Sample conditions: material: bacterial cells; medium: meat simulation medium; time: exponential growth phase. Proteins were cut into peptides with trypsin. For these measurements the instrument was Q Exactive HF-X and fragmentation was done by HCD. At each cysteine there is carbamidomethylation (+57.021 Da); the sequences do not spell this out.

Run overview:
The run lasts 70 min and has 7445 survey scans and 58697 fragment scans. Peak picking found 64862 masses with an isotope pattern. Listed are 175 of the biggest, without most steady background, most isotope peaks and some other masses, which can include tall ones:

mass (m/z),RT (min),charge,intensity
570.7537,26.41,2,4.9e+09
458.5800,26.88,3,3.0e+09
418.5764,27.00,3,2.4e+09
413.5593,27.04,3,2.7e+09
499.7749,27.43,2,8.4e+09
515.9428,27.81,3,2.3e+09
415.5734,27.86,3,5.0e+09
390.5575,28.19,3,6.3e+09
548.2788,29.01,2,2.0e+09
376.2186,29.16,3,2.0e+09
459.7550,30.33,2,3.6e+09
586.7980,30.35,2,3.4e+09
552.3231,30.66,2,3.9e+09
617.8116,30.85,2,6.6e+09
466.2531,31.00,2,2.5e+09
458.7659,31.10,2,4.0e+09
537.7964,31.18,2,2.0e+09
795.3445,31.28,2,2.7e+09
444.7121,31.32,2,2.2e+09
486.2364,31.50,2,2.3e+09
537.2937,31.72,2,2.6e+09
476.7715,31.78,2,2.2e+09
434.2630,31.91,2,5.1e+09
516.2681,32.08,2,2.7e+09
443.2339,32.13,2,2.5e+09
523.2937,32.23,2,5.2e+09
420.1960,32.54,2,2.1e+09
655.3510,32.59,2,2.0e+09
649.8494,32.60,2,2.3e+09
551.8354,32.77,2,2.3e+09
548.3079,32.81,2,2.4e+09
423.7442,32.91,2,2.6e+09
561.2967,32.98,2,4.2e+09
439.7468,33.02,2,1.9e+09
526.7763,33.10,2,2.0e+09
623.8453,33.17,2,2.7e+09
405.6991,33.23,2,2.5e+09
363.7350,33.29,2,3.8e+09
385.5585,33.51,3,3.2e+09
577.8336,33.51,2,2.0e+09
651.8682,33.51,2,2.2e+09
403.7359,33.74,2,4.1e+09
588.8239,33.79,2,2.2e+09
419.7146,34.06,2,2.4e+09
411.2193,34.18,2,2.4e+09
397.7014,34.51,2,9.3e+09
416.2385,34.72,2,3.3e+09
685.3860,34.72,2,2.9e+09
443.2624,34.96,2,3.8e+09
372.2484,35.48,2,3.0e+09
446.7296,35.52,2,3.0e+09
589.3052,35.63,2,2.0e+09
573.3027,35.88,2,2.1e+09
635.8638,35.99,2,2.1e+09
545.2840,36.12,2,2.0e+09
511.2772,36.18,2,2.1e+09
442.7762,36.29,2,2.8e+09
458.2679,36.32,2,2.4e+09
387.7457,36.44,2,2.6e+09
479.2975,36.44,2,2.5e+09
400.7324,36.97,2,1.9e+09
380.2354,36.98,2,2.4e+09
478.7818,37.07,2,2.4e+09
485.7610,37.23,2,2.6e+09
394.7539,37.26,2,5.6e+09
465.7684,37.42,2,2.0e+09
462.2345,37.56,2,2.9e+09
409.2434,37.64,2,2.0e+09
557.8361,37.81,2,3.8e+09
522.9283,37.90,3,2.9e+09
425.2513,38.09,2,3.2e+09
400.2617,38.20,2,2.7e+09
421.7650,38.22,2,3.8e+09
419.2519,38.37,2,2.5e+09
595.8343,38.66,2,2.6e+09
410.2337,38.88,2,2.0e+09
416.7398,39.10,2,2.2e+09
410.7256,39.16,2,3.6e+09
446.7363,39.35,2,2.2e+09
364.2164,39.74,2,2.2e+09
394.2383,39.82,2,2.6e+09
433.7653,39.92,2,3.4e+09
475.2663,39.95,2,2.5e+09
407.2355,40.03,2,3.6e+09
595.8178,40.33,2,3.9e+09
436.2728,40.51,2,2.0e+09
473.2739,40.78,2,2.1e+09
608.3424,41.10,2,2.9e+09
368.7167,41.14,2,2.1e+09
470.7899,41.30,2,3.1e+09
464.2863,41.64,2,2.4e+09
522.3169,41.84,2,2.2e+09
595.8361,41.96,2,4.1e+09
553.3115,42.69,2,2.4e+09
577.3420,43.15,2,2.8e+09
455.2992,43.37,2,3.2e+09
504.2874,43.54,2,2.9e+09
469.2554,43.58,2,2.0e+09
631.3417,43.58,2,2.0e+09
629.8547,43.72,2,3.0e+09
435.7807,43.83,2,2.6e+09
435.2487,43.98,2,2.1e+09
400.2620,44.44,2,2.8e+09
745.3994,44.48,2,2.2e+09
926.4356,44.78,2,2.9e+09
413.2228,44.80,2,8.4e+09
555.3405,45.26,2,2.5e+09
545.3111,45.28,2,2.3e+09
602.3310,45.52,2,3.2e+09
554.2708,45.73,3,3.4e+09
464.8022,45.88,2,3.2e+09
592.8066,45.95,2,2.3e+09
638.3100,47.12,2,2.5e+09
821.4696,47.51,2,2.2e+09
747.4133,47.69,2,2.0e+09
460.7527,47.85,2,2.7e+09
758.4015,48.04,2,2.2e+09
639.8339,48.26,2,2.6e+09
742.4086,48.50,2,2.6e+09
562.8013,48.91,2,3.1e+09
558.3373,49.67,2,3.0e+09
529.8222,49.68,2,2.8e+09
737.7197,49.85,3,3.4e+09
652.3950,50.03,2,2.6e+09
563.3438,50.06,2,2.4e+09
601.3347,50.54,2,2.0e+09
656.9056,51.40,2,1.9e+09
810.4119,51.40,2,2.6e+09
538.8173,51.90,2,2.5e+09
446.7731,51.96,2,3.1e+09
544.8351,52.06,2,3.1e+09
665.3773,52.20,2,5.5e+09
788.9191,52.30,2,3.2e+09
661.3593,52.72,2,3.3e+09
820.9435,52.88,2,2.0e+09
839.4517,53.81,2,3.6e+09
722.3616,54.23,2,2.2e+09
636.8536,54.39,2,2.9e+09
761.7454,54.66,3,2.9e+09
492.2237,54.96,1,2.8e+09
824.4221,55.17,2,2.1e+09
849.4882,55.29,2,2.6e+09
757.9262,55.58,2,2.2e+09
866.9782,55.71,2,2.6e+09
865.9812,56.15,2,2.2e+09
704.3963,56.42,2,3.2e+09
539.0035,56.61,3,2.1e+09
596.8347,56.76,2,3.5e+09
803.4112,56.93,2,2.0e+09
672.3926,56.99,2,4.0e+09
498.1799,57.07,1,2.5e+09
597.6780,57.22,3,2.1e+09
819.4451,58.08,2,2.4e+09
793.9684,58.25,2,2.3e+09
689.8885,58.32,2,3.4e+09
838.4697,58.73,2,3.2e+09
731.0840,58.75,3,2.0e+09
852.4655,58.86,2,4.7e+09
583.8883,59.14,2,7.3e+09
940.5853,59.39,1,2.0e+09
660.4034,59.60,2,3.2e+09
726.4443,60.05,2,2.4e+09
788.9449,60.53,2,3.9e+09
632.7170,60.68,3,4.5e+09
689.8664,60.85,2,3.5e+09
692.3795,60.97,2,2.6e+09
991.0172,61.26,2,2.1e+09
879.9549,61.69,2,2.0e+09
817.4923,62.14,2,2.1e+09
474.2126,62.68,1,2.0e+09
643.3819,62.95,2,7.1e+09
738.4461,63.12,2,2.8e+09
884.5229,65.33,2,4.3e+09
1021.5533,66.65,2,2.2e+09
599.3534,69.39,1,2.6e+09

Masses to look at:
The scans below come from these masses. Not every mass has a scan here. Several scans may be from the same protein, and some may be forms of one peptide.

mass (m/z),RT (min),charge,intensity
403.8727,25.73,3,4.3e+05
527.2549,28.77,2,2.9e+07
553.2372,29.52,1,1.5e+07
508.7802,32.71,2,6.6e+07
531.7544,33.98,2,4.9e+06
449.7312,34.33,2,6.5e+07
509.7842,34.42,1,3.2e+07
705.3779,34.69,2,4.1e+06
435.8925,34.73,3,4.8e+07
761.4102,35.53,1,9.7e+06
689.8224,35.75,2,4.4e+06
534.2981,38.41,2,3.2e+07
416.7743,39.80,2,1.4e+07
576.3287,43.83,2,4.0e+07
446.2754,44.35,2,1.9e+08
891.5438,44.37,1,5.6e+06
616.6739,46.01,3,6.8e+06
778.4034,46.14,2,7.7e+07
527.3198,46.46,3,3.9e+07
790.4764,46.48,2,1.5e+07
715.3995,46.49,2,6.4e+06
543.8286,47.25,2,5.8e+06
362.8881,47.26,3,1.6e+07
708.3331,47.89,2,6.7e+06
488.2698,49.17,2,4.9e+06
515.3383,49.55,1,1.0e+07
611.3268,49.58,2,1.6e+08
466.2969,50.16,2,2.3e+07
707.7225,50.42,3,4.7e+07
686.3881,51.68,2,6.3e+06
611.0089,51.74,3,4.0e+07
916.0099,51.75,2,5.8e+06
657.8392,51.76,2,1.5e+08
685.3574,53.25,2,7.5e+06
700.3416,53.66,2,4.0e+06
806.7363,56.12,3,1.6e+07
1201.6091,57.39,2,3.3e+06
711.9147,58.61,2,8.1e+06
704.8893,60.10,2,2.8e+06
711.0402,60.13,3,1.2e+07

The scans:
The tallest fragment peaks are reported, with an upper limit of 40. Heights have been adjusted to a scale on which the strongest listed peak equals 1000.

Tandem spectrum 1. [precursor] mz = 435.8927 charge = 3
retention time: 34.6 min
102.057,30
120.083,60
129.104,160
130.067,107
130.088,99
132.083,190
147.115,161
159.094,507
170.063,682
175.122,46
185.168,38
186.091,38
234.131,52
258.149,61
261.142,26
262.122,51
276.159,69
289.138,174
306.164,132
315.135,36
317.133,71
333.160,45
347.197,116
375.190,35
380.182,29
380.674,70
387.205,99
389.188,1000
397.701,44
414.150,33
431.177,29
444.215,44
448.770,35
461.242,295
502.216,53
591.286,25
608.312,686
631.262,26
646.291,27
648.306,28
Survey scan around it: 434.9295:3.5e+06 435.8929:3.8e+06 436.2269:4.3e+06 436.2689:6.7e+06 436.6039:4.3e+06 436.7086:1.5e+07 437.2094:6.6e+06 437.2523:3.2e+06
Interpretation: SEDKVNFVPDR
Match confidence: 60%
Protein: Valine--tRNA ligase (valS, A0A291C1F8), if the peptide is right
Ion assignments: immonium F at 120.083, y1 at 175.122, y3 at 387.205

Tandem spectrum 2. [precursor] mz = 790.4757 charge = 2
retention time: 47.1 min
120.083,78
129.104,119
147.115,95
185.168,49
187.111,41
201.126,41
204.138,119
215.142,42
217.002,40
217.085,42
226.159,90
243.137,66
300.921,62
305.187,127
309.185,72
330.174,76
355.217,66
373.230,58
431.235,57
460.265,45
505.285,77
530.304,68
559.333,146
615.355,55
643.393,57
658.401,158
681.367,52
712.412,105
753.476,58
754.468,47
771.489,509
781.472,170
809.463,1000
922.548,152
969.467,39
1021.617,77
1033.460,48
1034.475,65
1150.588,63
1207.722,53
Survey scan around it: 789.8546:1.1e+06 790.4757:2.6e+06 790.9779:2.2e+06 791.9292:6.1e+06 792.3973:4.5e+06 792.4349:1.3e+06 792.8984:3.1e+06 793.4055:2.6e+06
Interpretation: KPFSVVIPPPNVTGK
Match confidence: 99%
Protein: Valine--tRNA ligase (valS, A0A291C1F8)
Ion assignments: immonium F at 120.083, y1-H2O at 129.104, y1 at 147.115, y2-NH3 at 187.111, int VT at 201.126, y2 at 204.138, b2 at 226.159, y3 at 305.187, b3-H2O at 355.217, b3 at 373.230, int PFSV at 431.235, b4 at 460.265, int PPPNV at 505.285, int PFSVV at 530.304, b5 at 559.333, y6 at 615.355, int PFSVVI at 643.393, b6 at 658.401, y7 at 712.412, b7-H2O at 753.476, b7-NH3 at 754.468, b7 at 771.489, prec-H2O++ at 781.472, y8 at 809.463, y9 at 922.548, y10 at 1021.617, y12 at 1207.722

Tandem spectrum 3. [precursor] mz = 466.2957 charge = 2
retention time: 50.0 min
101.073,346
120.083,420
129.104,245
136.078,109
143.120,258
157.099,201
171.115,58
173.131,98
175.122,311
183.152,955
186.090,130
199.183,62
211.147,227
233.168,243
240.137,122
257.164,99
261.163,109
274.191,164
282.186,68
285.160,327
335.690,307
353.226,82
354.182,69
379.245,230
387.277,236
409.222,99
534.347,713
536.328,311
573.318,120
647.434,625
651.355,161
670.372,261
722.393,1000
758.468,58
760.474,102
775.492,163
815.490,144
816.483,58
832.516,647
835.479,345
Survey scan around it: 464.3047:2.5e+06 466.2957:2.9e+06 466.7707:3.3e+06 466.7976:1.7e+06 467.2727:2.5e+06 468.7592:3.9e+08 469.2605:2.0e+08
Interpretation: VGQLFLVR
Match confidence: 99%
Protein: beta-N-acetylhexosaminidase (CNY62_00435, A0A1D2LK72)
Ion assignments: immonium Q at 101.073, immonium F at 120.083, a2 at 129.104, b2 at 157.099, y1 at 175.122, int GQ at 186.090, int LF-CO at 233.168, a3 at 257.164, int LF at 261.163, y2 at 274.191, b3 at 285.160, y3 at 387.277, y4 at 534.347, y5 at 647.434, y6-NH3 at 758.468, y6 at 775.492, y7-NH3 at 815.490, y7 at 832.516

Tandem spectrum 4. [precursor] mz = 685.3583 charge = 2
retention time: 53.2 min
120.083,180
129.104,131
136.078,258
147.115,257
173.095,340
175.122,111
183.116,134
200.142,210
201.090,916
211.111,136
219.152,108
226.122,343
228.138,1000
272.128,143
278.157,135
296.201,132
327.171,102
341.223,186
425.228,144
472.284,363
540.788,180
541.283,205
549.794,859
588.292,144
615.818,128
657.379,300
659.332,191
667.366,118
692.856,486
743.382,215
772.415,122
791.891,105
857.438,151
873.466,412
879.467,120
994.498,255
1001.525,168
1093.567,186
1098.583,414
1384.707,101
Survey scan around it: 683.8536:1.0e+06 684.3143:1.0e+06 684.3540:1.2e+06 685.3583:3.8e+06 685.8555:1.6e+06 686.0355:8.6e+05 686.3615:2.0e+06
Interpretation: AEAPQTLAYFMK
Match confidence: 99%
Protein: Magnesium-transporting ATPase (CNY62_00065, A0A1D2LL14)
Ion assignments: immonium F at 120.083, y1-H2O at 129.104, immonium Y at 136.078, y1 at 147.115, a2 at 173.095, b2 at 201.090, int PQ at 226.122, b3 at 272.128, y2 at 278.157, int PQT at 327.171, y3 at 425.228, y9-H2O++ at 540.788, y9-NH3++ at 541.283, y9++ at 549.794, y4 at 588.292, y5 at 659.332, y6 at 772.415, y7 at 873.466, y8 at 1001.525, y9 at 1098.583
Likely co-fragmented peptide: INIIDTPGHVDFTVEVER [z=3] - y1 at 175.122, b2 at 228.138, b3 at 341.223, y7 at 879.467, y8 at 994.498, y9 at 1093.567, y12 at 1384.707

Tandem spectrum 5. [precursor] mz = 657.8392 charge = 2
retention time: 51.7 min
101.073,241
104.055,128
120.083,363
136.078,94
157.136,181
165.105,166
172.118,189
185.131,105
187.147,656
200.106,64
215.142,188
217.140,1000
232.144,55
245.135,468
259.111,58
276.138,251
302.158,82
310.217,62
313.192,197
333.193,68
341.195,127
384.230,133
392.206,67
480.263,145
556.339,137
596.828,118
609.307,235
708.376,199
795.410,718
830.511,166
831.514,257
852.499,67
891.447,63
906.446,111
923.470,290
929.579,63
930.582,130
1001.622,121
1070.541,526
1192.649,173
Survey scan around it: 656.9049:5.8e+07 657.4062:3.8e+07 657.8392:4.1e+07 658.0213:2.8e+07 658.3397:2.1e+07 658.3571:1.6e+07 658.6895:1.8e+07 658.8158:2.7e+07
Interpretation: MIFQSVEFTGR
Match confidence: 99%
Protein: Valine--tRNA ligase (valS, A0A291C1F8)
Ion assignments: immonium Q at 101.073, immonium M at 104.055, immonium F at 120.083, a2 at 217.140, y2 at 232.144, b2 at 245.135, int FQ at 276.138, y3 at 333.193, b3 at 392.206, y4 at 480.263, y5 at 609.307, y6 at 708.376, y7 at 795.410, y8-NH3 at 906.446, y8 at 923.470, y9 at 1070.541
Likely co-fragmented peptide: ALQAVGLEVTAIK [z=2] - b2 at 185.131, b3 at 313.192, b4 at 384.230, y8 at 830.511, y9 at 929.579

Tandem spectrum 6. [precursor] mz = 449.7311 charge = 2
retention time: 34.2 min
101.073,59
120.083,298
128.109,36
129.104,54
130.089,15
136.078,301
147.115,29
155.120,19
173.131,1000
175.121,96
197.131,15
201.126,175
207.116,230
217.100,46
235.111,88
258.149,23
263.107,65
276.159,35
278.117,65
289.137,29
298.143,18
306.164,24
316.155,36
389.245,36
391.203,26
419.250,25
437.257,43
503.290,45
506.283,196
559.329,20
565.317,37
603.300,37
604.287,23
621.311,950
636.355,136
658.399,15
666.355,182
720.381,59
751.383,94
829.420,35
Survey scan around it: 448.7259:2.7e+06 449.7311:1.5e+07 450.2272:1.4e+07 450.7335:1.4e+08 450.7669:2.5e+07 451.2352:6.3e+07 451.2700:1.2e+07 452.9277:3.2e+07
Interpretation: FDAQYVR
Match confidence: 99%
Protein: Valine--tRNA ligase (valS, A0A291C1F8)
Ion assignments: immonium Q at 101.073, immonium F at 120.083, immonium Y at 136.078, y1 at 175.121, a2 at 235.111, b2 at 263.107, int QYV at 391.203, y3 at 437.257, y4 at 565.317, y5 at 636.355, y6 at 751.383

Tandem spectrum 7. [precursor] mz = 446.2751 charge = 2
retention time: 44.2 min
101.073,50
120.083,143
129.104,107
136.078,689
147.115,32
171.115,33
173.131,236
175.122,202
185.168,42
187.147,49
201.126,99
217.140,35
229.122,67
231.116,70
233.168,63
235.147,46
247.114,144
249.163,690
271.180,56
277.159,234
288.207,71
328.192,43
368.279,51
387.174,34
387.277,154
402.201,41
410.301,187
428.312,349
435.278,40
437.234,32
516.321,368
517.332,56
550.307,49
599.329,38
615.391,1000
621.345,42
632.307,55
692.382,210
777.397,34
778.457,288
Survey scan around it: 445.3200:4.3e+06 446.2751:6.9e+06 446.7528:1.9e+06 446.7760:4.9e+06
Interpretation: LYVEVIR
Match confidence: 99%
Protein: Valine--tRNA ligase (valS, A0A291C1F8)
Ion assignments: immonium Y at 136.078, y1 at 175.122, int VE-CO at 201.126, int VE at 229.122, a2 at 249.163, y2-NH3 at 271.180, b2 at 277.159, y2 at 288.207, int VEV at 328.192, y3 at 387.277, y4 at 516.321, y5 at 615.391, y6 at 778.457

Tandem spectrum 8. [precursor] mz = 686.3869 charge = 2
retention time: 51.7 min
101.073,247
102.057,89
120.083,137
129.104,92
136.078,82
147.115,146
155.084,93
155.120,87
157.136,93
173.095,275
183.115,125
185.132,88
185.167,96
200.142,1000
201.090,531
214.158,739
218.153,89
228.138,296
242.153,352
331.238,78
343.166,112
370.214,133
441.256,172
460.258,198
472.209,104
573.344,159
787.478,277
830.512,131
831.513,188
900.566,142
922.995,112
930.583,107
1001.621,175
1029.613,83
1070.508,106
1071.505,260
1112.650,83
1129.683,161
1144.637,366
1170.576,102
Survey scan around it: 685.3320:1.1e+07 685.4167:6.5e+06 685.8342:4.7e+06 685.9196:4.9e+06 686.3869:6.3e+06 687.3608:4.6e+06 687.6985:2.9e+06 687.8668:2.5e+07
Interpretation: NIDELTLLNQAK
Match confidence: 99%
Protein: Magnesium-transporting ATPase (CNY62_00065, A0A1D2LL14)
Ion assignments: immonium Q at 101.073, immonium E at 102.057, y1-H2O at 129.104, y1 at 147.115, a2 at 200.142, y2 at 218.153, b2 at 228.138, b3 at 343.166, y4 at 460.258, b4 at 472.209, y5 at 573.344, y7 at 787.478, y8 at 900.566, y9 at 1029.613, y10 at 1144.637

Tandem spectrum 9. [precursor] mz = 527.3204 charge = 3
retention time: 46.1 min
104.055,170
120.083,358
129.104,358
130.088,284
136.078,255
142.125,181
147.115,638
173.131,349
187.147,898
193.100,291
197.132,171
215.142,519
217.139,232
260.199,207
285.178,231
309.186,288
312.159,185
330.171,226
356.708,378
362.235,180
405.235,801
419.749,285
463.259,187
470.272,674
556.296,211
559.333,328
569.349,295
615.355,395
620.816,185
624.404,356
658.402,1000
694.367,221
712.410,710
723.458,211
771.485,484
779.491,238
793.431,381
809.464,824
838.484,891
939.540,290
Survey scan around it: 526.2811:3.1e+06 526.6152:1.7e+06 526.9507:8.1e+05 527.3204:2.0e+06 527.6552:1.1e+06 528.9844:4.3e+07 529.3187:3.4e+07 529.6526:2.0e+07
Same neutral mass as scan 2, in a different charge state. Shared peaks include that scan's b5, b6, b7, y1, y6, y7 and y8.
Interpretation: KPFSVVIPPPNVTGK
Match confidence: 90%
Protein: Valine--tRNA ligase (valS, A0A291C1F8)
Ion assignments: immonium F at 120.083, y1-H2O at 129.104, y1-NH3 at 130.088, y1 at 147.115, y7++ at 356.708, y8++ at 405.235, b5 at 559.333, y6 at 615.355, b6 at 658.402, y7 at 712.410, b7 at 771.485, y8 at 809.464

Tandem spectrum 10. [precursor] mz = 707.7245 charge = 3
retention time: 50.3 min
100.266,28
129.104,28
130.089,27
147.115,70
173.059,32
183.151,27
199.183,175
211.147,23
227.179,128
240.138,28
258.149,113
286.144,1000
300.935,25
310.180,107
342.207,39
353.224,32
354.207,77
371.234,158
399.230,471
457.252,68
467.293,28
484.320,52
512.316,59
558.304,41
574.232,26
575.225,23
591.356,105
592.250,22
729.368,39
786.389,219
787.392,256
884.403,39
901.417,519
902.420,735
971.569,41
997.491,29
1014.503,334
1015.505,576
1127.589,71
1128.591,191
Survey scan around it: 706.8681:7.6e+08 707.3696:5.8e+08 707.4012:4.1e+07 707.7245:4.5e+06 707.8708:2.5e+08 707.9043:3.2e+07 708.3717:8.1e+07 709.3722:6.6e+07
Interpretation: unassigned

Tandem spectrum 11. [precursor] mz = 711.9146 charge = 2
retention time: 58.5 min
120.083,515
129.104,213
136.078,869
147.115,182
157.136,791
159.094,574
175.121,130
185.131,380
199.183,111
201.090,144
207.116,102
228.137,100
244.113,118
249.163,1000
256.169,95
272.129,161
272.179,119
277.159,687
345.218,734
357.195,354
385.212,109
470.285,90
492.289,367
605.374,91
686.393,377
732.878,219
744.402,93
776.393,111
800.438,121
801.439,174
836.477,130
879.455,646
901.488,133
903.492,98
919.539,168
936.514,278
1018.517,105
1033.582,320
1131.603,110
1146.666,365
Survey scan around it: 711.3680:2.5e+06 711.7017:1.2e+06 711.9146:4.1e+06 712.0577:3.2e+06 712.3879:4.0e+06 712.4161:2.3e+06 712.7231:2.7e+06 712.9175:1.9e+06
Interpretation: YLLNSNLLFPTK
Match confidence: 99%
Protein: DUF1722 domain-containing protein (CNY62_05120, A0A1D2LNU4)
Ion assignments: immonium F at 120.083, y1-H2O at 129.104, immonium Y at 136.078, y1 at 147.115, int LN at 228.137, a2 at 249.163, b2 at 277.159, y3 at 345.218, y4 at 492.289, y5 at 605.374, b7-H2O at 800.438, y8 at 919.539, y9 at 1033.582, y10 at 1146.666

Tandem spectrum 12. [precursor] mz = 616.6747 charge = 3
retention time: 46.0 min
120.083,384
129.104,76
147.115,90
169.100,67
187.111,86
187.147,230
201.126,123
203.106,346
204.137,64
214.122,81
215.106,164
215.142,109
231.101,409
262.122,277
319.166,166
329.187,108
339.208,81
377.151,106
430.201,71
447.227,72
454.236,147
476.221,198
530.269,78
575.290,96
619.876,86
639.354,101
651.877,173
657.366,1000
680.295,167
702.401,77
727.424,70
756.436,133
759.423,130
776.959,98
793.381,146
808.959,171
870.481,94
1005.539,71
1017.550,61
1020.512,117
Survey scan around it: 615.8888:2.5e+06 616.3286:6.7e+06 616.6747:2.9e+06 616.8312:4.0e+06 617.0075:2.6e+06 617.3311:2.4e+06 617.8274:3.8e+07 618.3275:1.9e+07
Interpretation: TEVNTPLSRPITMM[Oxidation]IK isolated at M+1
Match confidence: 50%
Next best: TEVNTPLSRPITM[Oxidation]MIK isolated at M+1 40%
Protein: Valine--tRNA ligase (valS, A0A291C1F8)
Ion assignments under the best match: y1-H2O at 129.104, y1 at 147.115, a2 at 203.106, b2 at 231.101, y11-CH4SO++ at 619.876, y11++ at 651.877, y12++ at 702.401, y13-CH4SO++ at 727.424, y13++ at 759.423, y14-CH4SO++ at 776.959, y14++ at 808.959

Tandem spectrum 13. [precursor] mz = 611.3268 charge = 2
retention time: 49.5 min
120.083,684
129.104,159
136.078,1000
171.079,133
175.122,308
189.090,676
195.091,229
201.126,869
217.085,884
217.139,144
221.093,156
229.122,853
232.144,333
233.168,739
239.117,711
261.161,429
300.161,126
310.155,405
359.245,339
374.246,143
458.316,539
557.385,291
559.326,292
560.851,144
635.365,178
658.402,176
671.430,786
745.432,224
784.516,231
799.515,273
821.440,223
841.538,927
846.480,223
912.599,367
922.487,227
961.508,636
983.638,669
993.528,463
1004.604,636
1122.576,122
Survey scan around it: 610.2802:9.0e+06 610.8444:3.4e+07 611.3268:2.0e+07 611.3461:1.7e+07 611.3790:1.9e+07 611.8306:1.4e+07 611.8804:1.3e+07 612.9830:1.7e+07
Interpretation: VEATWNFINK
Match confidence: 99%
Protein: Valine--tRNA ligase (valS, A0A291C1F8)
Ion assignments: immonium F at 120.083, y1-H2O at 129.104, a2 at 201.126, b2 at 229.122, y2 at 261.161, b3 at 300.161, y3 at 374.246, y5 at 635.365, y6 at 821.440, y7 at 922.487, y8 at 993.528, y9 at 1122.576
Likely co-fragmented peptide: SEYGLNVVAIR [z=2] - y1 at 175.122, b2 at 217.085, y3 at 359.245, y4 at 458.316, y5 at 557.385, y6 at 671.430, y7 at 784.516, y8 at 841.538, y9 at 1004.604

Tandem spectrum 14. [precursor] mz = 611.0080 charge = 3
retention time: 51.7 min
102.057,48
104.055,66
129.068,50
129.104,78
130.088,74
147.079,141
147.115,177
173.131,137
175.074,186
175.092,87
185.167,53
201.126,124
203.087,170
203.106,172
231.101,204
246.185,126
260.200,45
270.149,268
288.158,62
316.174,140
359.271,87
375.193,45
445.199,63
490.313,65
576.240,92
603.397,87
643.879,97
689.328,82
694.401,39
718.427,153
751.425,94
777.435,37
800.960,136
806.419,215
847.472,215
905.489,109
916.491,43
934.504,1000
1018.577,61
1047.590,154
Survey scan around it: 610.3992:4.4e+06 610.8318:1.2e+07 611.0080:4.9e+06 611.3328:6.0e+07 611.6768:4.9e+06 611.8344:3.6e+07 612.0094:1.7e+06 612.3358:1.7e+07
Interpretation: TEVNTPLSRPITMMIK
Match confidence: 90%
Protein: Valine--tRNA ligase (valS, A0A291C1F8)
Ion assignments: immonium E at 102.057, immonium M at 104.055, y1-H2O at 129.104, y1-NH3 at 130.088, y1 at 147.115, a2 at 203.106, b2 at 231.101, y2 at 260.200, y11++ at 643.879, y12++ at 694.401, y13++ at 751.425, y14++ at 800.960
Likely co-fragmented peptide: MALVSAEQMLK [z=2] - b2 at 203.087, b3 at 316.174, y7 at 806.419, y8 at 905.489, y9 at 1018.577

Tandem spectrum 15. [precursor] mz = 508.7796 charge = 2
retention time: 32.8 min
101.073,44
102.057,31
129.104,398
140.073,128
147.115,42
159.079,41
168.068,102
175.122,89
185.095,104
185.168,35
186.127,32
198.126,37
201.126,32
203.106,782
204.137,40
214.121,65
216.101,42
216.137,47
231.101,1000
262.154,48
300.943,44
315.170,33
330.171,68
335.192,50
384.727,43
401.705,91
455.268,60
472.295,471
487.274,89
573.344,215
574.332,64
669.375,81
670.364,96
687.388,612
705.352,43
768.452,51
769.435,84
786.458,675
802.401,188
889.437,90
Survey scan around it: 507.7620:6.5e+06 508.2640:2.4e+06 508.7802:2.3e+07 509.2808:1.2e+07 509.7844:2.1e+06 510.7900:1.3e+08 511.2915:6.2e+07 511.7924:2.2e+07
Interpretation: TEVNTPLSR
Match confidence: 99%
Protein: Valine--tRNA ligase (valS, A0A291C1F8)
Ion assignments: immonium E at 102.057, y1 at 175.122, int VN-CO at 186.127, int LS at 201.126, a2 at 203.106, int VN at 214.121, int NT at 216.101, b2 at 231.101, y2 at 262.154, int VNT at 315.170, b3 at 330.171, y6-H2O++ at 335.192, y7-H2O++ at 384.727, y4-NH3 at 455.268, y4 at 472.295, y5 at 573.344, y6-H2O at 669.375, y6-NH3 at 670.364, y6 at 687.388, y7-H2O at 768.452, y7-NH3 at 769.435, y7 at 786.458

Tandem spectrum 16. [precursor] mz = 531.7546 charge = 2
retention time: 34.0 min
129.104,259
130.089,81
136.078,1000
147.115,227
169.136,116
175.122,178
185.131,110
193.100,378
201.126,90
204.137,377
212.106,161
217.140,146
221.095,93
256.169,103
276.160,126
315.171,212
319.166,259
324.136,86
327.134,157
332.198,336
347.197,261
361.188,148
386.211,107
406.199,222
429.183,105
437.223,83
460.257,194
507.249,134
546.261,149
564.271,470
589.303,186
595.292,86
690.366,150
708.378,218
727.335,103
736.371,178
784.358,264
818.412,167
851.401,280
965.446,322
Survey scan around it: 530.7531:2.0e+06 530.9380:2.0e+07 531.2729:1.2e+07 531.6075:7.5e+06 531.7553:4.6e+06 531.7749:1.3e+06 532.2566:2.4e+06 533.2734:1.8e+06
Interpretation: PNDFEVGER
Match confidence: 99%
Protein: Valine--tRNA ligase (valS, A0A291C1F8)
Ion assignments: y1 at 175.122, b2 at 212.106, b3 at 327.134, y3 at 361.188, y4 at 460.257, y5 at 589.303, y6 at 736.371, y7 at 851.401, y8 at 965.446

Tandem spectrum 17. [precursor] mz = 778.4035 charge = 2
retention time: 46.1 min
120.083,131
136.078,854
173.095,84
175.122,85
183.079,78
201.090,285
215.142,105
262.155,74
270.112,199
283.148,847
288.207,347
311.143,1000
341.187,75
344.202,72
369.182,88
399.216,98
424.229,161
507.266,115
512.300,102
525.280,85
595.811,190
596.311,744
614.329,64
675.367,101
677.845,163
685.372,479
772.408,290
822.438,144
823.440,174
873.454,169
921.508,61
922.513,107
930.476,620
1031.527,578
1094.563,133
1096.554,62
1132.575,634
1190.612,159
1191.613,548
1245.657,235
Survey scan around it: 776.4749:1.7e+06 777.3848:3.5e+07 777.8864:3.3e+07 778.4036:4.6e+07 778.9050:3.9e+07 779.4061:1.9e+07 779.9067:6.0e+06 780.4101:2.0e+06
Interpretation: YFLTTGTSPGQDLR
Match confidence: 99%
Protein: Valine--tRNA ligase (valS, A0A291C1F8)
Ion assignments: immonium F at 120.083, immonium Y at 136.078, y1 at 175.122, int LT at 215.142, a2 at 283.148, y2 at 288.207, b2 at 311.143, b3 at 424.229, b4-H2O at 507.266, b4 at 525.280, y12-H2O++ at 614.329, y6 at 685.372, y7 at 772.408, y8 at 873.454, y9 at 930.476, y10 at 1031.527, y11 at 1132.575, y12 at 1245.657

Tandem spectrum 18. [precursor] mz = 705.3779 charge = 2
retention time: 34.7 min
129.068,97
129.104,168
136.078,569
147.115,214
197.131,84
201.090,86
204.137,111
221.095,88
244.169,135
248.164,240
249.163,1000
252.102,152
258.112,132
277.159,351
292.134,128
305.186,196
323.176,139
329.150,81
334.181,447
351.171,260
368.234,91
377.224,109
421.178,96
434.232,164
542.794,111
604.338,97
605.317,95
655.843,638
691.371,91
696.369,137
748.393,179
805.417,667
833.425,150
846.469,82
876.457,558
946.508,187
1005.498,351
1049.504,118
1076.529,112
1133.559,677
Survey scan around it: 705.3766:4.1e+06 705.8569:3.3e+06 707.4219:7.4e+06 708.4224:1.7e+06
Interpretation: VPETHQIEDITK
Match confidence: 99%
Protein: beta-N-acetylhexosaminidase (CNY62_00435, A0A1D2LK72)
Ion assignments: y1-H2O at 129.104, y1 at 147.115, b2 at 197.131, y2 at 248.164, y9++ at 542.794, y5 at 605.317, y11++ at 655.843, prec-H2O++ at 696.369, y7 at 846.469, b9 at 1049.504

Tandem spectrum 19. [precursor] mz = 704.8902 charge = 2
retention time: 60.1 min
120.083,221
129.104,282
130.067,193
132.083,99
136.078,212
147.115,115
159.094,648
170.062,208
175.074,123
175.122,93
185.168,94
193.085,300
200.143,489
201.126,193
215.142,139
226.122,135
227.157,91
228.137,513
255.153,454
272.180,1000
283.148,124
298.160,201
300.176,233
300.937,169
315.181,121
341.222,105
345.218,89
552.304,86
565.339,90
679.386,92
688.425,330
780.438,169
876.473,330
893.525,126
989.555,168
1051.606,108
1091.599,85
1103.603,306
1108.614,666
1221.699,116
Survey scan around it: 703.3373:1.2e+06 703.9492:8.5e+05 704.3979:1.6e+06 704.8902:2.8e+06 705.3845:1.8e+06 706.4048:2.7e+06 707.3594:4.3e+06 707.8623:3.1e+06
Interpretation: WKYDLGLINLSS
Match confidence: 90%
Protein: beta-N-acetylhexosaminidase (CNY62_00435, A0A1D2LK72)
Ion assignments: immonium Y at 136.078, immonium W at 159.094, y2-H2O at 175.074, y2 at 193.085, b2-NH3 at 298.160, int LIN at 341.222, b9++ at 552.304, b7 at 876.473, b8 at 989.555, b9 at 1103.603

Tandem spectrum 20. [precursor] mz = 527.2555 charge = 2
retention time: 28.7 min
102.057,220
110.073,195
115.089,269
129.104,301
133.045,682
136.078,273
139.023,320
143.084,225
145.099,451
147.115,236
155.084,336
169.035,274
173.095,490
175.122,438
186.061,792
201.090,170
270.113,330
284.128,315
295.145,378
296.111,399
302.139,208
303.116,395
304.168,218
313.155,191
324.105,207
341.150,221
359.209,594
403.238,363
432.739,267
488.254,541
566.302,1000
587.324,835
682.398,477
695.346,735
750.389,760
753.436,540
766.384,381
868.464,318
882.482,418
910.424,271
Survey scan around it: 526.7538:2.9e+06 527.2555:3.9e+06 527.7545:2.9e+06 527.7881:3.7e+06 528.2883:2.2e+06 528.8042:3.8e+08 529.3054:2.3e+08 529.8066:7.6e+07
Interpretation: EGTAEYVER
Match confidence: 99%
Protein: beta-N-acetylhexosaminidase (CNY62_00435, A0A1D2LK72)
Ion assignments: a1 at 102.057, immonium Y at 136.078, y1 at 175.122, b3-H2O at 270.113, int TAE-H2O at 284.128, int TAE at 302.139, y2 at 304.168, b4-H2O at 341.150, y3 at 403.238, y4 at 566.302, y5 at 695.346, y6 at 766.384

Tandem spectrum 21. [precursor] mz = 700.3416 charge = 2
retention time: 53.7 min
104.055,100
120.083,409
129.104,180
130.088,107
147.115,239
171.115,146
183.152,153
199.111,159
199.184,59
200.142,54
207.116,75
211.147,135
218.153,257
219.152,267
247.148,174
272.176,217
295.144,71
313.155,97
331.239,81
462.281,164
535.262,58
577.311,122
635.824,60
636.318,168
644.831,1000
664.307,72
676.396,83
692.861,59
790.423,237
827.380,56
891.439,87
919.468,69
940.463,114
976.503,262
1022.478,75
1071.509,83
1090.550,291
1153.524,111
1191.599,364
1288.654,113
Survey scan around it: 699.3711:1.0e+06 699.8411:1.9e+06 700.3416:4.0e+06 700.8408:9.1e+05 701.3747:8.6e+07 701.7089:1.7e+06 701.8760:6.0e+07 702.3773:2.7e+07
Interpretation: FVMMNIEGMEAK
Match confidence: 90%
Protein: Valine--tRNA ligase (valS, A0A291C1F8)
Ion assignments: immonium M at 104.055, immonium F at 120.083, y1-H2O at 129.104, y1-NH3 at 130.088, y1 at 147.115, y2-H2O at 200.142, y2 at 218.153, a2 at 219.152, b2 at 247.148, y5 at 535.262, y6 at 664.307, y8 at 891.439, y9 at 1022.478, y10 at 1153.524

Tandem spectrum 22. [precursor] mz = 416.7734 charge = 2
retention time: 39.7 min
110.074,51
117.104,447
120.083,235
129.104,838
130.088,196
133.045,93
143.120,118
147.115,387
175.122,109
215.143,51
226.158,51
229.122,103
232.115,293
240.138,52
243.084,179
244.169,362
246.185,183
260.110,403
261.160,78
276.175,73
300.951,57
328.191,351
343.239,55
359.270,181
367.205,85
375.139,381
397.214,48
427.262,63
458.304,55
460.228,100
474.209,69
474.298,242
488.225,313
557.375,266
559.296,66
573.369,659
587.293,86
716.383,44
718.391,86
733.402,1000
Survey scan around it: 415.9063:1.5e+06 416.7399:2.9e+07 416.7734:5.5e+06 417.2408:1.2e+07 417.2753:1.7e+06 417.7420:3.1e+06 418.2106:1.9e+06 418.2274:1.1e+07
Interpretation: FKVTLPK
Match confidence: 99%
Protein: PepSY domain-containing protein (CNY62_04515, A0A1D2KME8)
Ion assignments: immonium F at 120.083, y1-H2O at 129.104, y1-NH3 at 130.088, y1 at 147.115, y2-H2O at 226.158, y2 at 244.169, b2 at 276.175, y6++ at 343.239, y4 at 458.304, y5 at 557.375
Likely co-fragmented peptide: VCVDLVK [z=2] - y2 at 246.185, b2 at 260.110, y3 at 359.270, b4 at 474.209, y4 at 474.298, y5 at 573.369, b5 at 587.293, y6 at 733.402

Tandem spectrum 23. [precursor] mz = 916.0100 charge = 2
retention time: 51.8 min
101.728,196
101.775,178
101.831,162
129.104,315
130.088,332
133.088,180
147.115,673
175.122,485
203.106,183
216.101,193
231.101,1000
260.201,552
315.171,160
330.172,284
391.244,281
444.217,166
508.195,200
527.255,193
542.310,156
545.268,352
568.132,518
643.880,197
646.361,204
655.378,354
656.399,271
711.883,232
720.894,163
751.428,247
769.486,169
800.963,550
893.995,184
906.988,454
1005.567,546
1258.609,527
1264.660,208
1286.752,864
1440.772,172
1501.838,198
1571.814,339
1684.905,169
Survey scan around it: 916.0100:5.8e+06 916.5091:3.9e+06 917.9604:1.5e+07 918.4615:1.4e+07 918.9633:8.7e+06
Same neutral mass as scan 14, at another charge and at about the same time. Shared peaks include scan 14's b2, y1, y2, y11++, y13++ and y14++.
Interpretation: TEVNTPLSRPITMMIK
Match confidence: 90%
Protein: Valine--tRNA ligase (valS, A0A291C1F8)
Ion assignments: y1-H2O at 129.104, y1-NH3 at 130.088, y1 at 147.115, a2 at 203.106, int NT at 216.101, b2 at 231.101, y2 at 260.201, int VNT at 315.171, b3 at 330.172, y3 at 391.244, b4 at 444.217, b5-H2O at 527.255, b5 at 545.268, y11++ at 643.880, b12-H2O++ at 646.361, b13-H2O++ at 711.883, b13++ at 720.894, y13++ at 751.428, y14++ at 800.963, y11 at 1286.752, b13 at 1440.772, y13 at 1501.838, b14 at 1571.814, b15 at 1684.905

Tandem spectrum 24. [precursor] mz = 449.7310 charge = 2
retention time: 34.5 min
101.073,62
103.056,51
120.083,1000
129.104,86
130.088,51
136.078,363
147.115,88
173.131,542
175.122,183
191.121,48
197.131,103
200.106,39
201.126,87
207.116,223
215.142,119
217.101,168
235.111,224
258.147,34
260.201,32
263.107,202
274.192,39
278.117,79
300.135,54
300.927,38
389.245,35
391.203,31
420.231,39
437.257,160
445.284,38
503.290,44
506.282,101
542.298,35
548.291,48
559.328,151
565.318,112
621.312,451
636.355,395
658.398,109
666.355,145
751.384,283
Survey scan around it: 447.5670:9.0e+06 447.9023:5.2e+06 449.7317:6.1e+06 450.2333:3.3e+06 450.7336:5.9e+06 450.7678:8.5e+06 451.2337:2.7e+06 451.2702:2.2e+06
The same precursor as scan 6 and at about the same time. Shared peaks include that scan's b2, y1, y3, y4, y5 and y6.
Interpretation: FDAQYVR
Match confidence: 99%
Protein: Valine--tRNA ligase (valS, A0A291C1F8)
Ion assignments: immonium Q at 101.073, immonium F at 120.083, immonium Y at 136.078, y1 at 175.122, int AQ at 200.106, a2 at 235.111, b2 at 263.107, y2 at 274.192, int QYV at 391.203, y3-NH3 at 420.231, y3 at 437.257, y4-NH3 at 548.291, y4 at 565.318, y5 at 636.355, y6 at 751.384

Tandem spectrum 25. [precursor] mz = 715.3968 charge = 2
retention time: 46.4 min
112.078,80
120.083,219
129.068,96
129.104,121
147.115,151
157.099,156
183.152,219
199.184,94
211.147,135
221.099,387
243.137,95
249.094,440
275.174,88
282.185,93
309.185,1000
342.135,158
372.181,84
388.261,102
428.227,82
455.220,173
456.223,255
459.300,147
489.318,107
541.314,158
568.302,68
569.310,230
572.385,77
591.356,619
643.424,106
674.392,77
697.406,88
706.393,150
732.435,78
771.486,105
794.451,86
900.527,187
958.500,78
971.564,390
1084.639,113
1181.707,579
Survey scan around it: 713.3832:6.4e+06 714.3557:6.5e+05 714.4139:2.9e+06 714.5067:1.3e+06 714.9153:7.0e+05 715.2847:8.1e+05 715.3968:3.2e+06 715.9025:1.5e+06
Interpretation: M[Oxidation]TPLAEQALALQK
Match confidence: 90%
Protein: Valine--tRNA ligase (valS, A0A291C1F8)
Ion assignments: y1-H2O at 129.104, y1 at 147.115, int PL-CO at 183.152, int PL at 211.147, a2 at 221.099, b2 at 249.094, y2 at 275.174, int PLA at 282.185, y3 at 388.261, y4 at 459.300, y5 at 572.385, y11++ at 591.356, y6 at 643.424, prec-H2O++ at 706.393, y7 at 771.486, y8 at 900.527, y9 at 971.564, y11 at 1181.707

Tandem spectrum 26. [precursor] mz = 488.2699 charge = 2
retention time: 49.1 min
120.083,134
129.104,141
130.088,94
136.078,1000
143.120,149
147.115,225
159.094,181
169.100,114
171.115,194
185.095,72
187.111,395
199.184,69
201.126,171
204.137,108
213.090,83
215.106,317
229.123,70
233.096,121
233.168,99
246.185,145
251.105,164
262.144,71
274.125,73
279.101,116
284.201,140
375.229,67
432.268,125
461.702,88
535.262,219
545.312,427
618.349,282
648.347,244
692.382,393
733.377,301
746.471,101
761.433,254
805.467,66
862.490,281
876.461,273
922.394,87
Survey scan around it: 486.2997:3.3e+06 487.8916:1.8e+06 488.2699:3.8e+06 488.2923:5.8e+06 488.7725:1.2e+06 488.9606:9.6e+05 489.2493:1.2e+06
Interpretation: VDILCLDK
Match confidence: 75%
Next best: VDLLCLDK 20%
Protein: Magnesium-transporting ATPase (CNY62_00065, A0A1D2LL14)
Ion assignments under the best match: y1-H2O at 129.104, y1-NH3 at 130.088, y1 at 147.115, a2 at 187.111, b2 at 215.106, y2 at 262.144, y3 at 375.229, y4 at 535.262, y5 at 648.347, y6 at 761.433, y7 at 876.461

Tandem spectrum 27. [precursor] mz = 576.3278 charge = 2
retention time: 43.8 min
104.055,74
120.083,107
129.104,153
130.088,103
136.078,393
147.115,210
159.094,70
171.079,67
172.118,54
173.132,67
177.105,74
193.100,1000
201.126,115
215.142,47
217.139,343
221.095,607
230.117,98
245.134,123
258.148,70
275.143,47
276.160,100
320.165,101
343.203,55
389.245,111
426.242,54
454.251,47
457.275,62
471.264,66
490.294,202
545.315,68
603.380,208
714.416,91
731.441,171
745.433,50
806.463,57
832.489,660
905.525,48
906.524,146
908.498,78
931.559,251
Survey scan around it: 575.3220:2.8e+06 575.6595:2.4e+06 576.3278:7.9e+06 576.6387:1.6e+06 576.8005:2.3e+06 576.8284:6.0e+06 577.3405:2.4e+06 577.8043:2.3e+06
Interpretation: GYVTQLTLEK
Match confidence: 99%
Protein: PepSY domain-containing protein (CNY62_04515, A0A1D2KME8)
Ion assignments: y1-H2O at 129.104, y1-NH3 at 130.088, immonium Y at 136.078, y1 at 147.115, int VT-CO at 173.132, a2 at 193.100, int VT at 201.126, int LT at 215.142, b2 at 221.095, int TQ at 230.117, y2-H2O at 258.148, y2 at 276.160, b3 at 320.165, int TQL at 343.203, y3 at 389.245, y8-H2O++ at 457.275, y4 at 490.294, y5 at 603.380, y6-NH3 at 714.416, y6 at 731.441, y7 at 832.489, y8 at 931.559

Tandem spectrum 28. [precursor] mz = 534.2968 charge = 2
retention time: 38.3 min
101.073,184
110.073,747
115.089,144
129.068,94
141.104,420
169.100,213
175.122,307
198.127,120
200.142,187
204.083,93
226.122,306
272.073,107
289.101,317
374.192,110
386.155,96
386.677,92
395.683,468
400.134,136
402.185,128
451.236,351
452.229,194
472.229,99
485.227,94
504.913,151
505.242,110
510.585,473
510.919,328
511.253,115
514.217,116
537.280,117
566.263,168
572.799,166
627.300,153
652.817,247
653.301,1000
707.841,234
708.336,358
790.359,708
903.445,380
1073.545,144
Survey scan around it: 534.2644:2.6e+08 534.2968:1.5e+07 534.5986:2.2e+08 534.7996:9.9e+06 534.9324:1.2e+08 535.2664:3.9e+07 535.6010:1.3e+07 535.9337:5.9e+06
Interpretation: no confident match

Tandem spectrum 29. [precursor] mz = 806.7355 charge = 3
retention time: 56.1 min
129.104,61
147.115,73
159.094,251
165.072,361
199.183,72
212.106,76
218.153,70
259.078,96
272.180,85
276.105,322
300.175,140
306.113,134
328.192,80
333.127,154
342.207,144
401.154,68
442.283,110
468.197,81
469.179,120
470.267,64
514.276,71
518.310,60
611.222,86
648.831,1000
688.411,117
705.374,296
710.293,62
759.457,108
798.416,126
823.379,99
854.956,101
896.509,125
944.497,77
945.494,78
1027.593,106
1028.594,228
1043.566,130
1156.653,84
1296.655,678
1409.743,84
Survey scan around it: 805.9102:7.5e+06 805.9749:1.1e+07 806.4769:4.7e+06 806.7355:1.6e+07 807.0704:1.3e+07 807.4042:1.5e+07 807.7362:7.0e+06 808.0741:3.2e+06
Interpretation: M[Oxidation]QGYDVLWLPGMDHAGIATQAK
Match confidence: 99%
Protein: Valine--tRNA ligase (valS, A0A291C1F8)
Ion assignments: y1-H2O at 129.104, y1 at 147.115, immonium W at 159.094, b2-CH4SO at 212.106, y2 at 218.153, b2-NH3 at 259.078, int LW-CO at 272.180, b2 at 276.105, int LW at 300.175, int DVL at 328.192, b3 at 333.127, int PGMD at 401.154, int DVLW at 514.276, b5 at 611.222, y13++ at 648.831, y7 at 688.411, y14++ at 705.374, b6 at 710.293, y15++ at 798.416, b7 at 823.379, y16++ at 854.956, y9 at 896.509, y13 at 1296.655, y14 at 1409.743

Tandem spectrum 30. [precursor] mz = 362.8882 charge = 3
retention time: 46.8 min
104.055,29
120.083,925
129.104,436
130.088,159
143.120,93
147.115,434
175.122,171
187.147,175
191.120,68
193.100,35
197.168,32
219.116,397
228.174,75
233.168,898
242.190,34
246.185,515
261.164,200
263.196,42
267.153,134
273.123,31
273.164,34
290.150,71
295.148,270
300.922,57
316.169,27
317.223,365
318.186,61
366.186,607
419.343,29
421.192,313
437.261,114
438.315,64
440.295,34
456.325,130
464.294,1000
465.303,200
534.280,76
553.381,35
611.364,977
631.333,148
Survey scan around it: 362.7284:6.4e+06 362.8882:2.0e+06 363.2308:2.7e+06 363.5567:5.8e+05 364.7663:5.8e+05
Interpretation: TIKLPLMDR
Match confidence: 90%
Protein: Valine--tRNA ligase (valS, A0A291C1F8)
Ion assignments: immonium M at 104.055, y1 at 175.122, a2 at 187.147, y2-NH3 at 273.123, y2 at 290.150, y5++ at 316.169, y3 at 421.192, b4-H2O at 438.315, b4 at 456.325, y4 at 534.280, b5 at 553.381, y5 at 631.333

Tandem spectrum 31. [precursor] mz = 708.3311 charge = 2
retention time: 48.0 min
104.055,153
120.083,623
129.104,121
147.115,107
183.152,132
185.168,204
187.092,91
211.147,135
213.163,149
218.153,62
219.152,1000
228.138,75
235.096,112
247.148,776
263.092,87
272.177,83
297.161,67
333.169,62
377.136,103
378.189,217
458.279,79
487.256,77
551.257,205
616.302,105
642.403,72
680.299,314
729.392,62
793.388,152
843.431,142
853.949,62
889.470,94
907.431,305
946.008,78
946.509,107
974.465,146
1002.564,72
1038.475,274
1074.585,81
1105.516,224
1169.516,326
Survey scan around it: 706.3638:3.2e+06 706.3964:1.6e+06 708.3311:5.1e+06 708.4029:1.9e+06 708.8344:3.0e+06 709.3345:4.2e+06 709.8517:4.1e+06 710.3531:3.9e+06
Compared with scan 21, this peptide measures about 15.98 Da heavier. The peaks in common include that scan's b2, y1 and y2. Moved by the same mass: scan 21's y6 to 680.299, y8 to 907.431, y9 to 1038.475, y10 to 1169.516.
Interpretation: FVMMNIEGM[Oxidation]EAK
Match confidence: 99%
Protein: Valine--tRNA ligase (valS, A0A291C1F8)
Ion assignments: immonium M at 104.055, immonium F at 120.083, y1-H2O at 129.104, y1 at 147.115, y2 at 218.153, a2 at 219.152, int NI at 228.138, int MM-CO at 235.096, b2 at 247.148, int MM at 263.092, int MMN at 377.136, b3 at 378.189, y5-CH4SO at 487.256, y5 at 551.257, y6-CH4SO at 616.302, y6 at 680.299, y7-CH4SO at 729.392, y7 at 793.388, y8-CH4SO at 843.431, y8 at 907.431, y9 at 1038.475, y10-CH4SO at 1105.516, y10 at 1169.516

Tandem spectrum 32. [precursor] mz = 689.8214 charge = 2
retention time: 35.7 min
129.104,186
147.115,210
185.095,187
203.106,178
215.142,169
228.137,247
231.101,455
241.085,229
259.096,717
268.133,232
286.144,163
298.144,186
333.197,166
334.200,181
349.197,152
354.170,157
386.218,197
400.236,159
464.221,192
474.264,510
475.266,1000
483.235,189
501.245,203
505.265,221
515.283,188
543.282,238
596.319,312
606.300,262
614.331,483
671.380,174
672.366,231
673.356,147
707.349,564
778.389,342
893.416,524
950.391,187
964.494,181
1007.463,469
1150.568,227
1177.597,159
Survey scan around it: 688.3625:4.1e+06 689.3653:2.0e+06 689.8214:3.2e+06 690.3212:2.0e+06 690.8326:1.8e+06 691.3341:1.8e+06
Interpretation: EELNN[Deamidated]ATAADAMK
Match confidence: 98%
Protein: Valine--tRNA ligase (valS, A0A291C1F8)
Ion assignments: y1-H2O at 129.104, y1 at 147.115, a2 at 231.101, b2-H2O at 241.085, b2 at 259.096, y3 at 349.197, b3-H2O at 354.170, y4 at 464.221, y6 at 606.300, y7 at 707.349, y8 at 778.389, y9 at 893.416, y10 at 1007.463

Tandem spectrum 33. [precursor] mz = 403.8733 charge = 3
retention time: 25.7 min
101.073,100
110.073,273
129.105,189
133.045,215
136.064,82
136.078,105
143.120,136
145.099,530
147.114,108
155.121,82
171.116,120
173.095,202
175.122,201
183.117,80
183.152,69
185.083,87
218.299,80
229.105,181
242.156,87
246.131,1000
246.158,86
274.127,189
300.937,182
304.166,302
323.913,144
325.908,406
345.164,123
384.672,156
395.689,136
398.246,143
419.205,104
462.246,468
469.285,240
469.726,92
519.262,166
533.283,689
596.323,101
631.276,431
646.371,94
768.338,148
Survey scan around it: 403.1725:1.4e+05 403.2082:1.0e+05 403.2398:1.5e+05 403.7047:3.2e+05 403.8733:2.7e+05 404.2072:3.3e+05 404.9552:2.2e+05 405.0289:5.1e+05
Interpretation: TAVAVHPDDER
Match confidence: 99%
Protein: Valine--tRNA ligase (valS, A0A291C1F8)
Ion assignments: immonium H at 110.073, a2 at 145.099, b2 at 173.095, y1 at 175.122, int AVA at 242.156, y2 at 304.166, y6++ at 384.672, y8++ at 469.726, y9++ at 519.262, y5 at 631.276, y6 at 768.338

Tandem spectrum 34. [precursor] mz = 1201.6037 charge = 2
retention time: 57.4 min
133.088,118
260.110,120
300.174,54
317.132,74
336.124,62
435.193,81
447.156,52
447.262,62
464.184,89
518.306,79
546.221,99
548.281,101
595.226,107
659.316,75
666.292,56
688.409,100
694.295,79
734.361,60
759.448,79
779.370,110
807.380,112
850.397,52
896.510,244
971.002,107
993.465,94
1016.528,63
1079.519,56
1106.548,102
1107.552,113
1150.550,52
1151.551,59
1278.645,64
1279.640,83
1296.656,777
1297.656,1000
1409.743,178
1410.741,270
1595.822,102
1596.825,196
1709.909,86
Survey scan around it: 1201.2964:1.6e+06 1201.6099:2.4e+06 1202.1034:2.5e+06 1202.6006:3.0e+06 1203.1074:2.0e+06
Compared with scan 29, this peptide measures about 15.99 Da lighter. The peaks in common include that scan's y7, y9, y13 and y14. Shifted by that mass: that scan's b2 to 260.110, b3 to 317.132, b5 to 595.226, b6 to 694.295, b7 to 807.380.
Interpretation: MQGYDVLWLPGMDHAGIATQAK
Match confidence: 99%
Protein: Valine--tRNA ligase (valS, A0A291C1F8)
Ion assignments: b2 at 260.110, int LW at 300.174, b3 at 317.132, int GYD at 336.124, int GYDV at 435.193, y4 at 447.262, int QGYD at 464.184, y5 at 518.306, b5 at 595.226, y7 at 688.409, b6 at 694.295, y8 at 759.448, b7 at 807.380, y9 at 896.510, b8 at 993.465, b9 at 1106.548, b9 isotope at 1107.552, y13-H2O at 1278.645, y13-NH3 at 1279.640, y13 at 1296.656, y13 isotope at 1297.656, y14 at 1409.743, y14 isotope at 1410.741, y15 at 1595.822, y15 isotope at 1596.825

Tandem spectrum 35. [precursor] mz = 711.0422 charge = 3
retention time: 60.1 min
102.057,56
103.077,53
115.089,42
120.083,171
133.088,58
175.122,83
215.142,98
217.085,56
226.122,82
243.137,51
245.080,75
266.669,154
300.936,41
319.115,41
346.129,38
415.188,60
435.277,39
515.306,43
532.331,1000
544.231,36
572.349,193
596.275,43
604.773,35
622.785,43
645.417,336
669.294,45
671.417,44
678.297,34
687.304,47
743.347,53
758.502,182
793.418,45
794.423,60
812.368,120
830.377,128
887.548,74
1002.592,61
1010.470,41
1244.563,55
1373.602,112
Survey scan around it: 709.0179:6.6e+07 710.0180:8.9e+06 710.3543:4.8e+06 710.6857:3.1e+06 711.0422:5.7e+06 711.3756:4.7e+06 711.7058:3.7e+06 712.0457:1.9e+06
Interpretation: ELSEHFSPTTDELLPFLR
Match confidence: 99%
Protein: DUF1722 domain-containing protein (CNY62_05120, A0A1D2LNU4)
Ion assignments: a1 at 102.057, immonium F at 120.083, y1 at 175.122, a2 at 215.142, int SE at 217.085, b2 at 243.137, int DE at 245.080, y4++ at 266.669, int TDE at 346.129, int PTTD at 415.188, y3 at 435.277, y4-NH3 at 515.306, y4 at 532.331, int PTTDE at 544.231, b5 at 596.275, b11++ at 622.785, y5 at 645.417, b12-H2O++ at 678.297, b12++ at 687.304, b6 at 743.347, y6 at 758.502, b7-H2O at 812.368, b7 at 830.377, y7 at 887.548, b9-H2O at 1010.470, b11 at 1244.563, b12 at 1373.602

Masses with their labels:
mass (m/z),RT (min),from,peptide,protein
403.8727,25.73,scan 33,TAVAVHPDDER,valS
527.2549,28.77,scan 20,EGTAEYVER,beta-N-acetylhexosaminidase (A0A1D2LK72)
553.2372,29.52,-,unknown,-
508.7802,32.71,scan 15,TEVNTPLSR,valS
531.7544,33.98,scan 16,PNDFEVGER,valS
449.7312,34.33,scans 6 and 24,FDAQYVR,valS
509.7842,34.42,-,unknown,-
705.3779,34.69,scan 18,VPETHQIEDITK,beta-N-acetylhexosaminidase (A0A1D2LK72)
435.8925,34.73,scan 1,SEDKVNFVPDR (uncertain),"valS, if the peptide is right"
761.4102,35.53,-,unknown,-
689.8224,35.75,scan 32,EELNN[Deamidated]ATAADAMK,valS
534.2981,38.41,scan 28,unknown,-
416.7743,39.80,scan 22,FKVTLPK,PepSY domain-containing protein (A0A1D2KME8)
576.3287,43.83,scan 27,GYVTQLTLEK,PepSY domain-containing protein (A0A1D2KME8)
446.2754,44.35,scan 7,LYVEVIR,valS
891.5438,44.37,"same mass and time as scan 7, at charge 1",LYVEVIR,valS
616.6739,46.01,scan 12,TEVNTPLSRPITMM[Oxidation]IK isolated at M+1 (site uncertain),valS
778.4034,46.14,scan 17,YFLTTGTSPGQDLR,valS
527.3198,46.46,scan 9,KPFSVVIPPPNVTGK,valS
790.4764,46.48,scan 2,KPFSVVIPPPNVTGK,valS
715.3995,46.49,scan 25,M[Oxidation]TPLAEQALALQK,valS
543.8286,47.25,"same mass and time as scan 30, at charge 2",TIKLPLMDR,valS
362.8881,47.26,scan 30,TIKLPLMDR,valS
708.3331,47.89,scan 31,FVMMNIEGM[Oxidation]EAK,valS
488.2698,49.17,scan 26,VDILCLDK (I or L uncertain),Magnesium-transporting ATPase (A0A1D2LL14)
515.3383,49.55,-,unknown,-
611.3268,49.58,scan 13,VEATWNFINK,valS
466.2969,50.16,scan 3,VGQLFLVR,beta-N-acetylhexosaminidase (A0A1D2LK72)
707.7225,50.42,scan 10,unknown,-
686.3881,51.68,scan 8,NIDELTLLNQAK,Magnesium-transporting ATPase (A0A1D2LL14)
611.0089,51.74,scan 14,TEVNTPLSRPITMMIK,valS
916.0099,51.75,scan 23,TEVNTPLSRPITMMIK,valS
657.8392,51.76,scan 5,MIFQSVEFTGR,valS
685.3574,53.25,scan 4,AEAPQTLAYFMK,Magnesium-transporting ATPase (A0A1D2LL14)
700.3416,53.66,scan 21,FVMMNIEGMEAK,valS
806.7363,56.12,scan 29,M[Oxidation]QGYDVLWLPGMDHAGIATQAK,valS
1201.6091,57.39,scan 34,MQGYDVLWLPGMDHAGIATQAK,valS
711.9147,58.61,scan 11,YLLNSNLLFPTK,DUF1722 domain-containing protein (A0A1D2LNU4)
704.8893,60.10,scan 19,WKYDLGLINLSS,beta-N-acetylhexosaminidase (A0A1D2LK72)
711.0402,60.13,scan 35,ELSEHFSPTTDELLPFLR,DUF1722 domain-containing protein (A0A1D2LNU4)

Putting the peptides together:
- Scans 2, 5, 6, 7, 9, 12, 13, 14, 15, 16, 17, 21, 23, 24, 25, 29, 30, 31, 32, 33 and 34: 15 peptides of Valine--tRNA ligase (valS, A0A291C1F8). These scans cover residues 40-54, 75-96, 231-241, 249-257, 284-292, 368-380, 392-398, 494-504, 548-561, 567-576, 583-594, 714-733 and 740-755 of its 879 residues. Scan 1 may belong here too.
- Scans 3, 18, 19 and 20: 4 peptides of beta-N-acetylhexosaminidase (CNY62_00435, A0A1D2LK72). These scans cover residues 75-94, 214-222 and 384-395 of its 395 residues.
- Scans 4, 8 and 26: 3 peptides of Magnesium-transporting ATPase (CNY62_00065, A0A1D2LL14). These scans cover residues 90-101, 293-300 and 445-456 of its 777 residues.
- Scans 11 and 35: 2 peptides of DUF1722 domain-containing protein (CNY62_05120, A0A1D2LNU4). These scans cover residues 88-105 and 115-126 of its 130 residues.
- Scans 22 and 27: 2 peptides of PepSY domain-containing protein (CNY62_04515, A0A1D2KME8). These scans cover residues 53-59 and 154-163 of its 198 residues.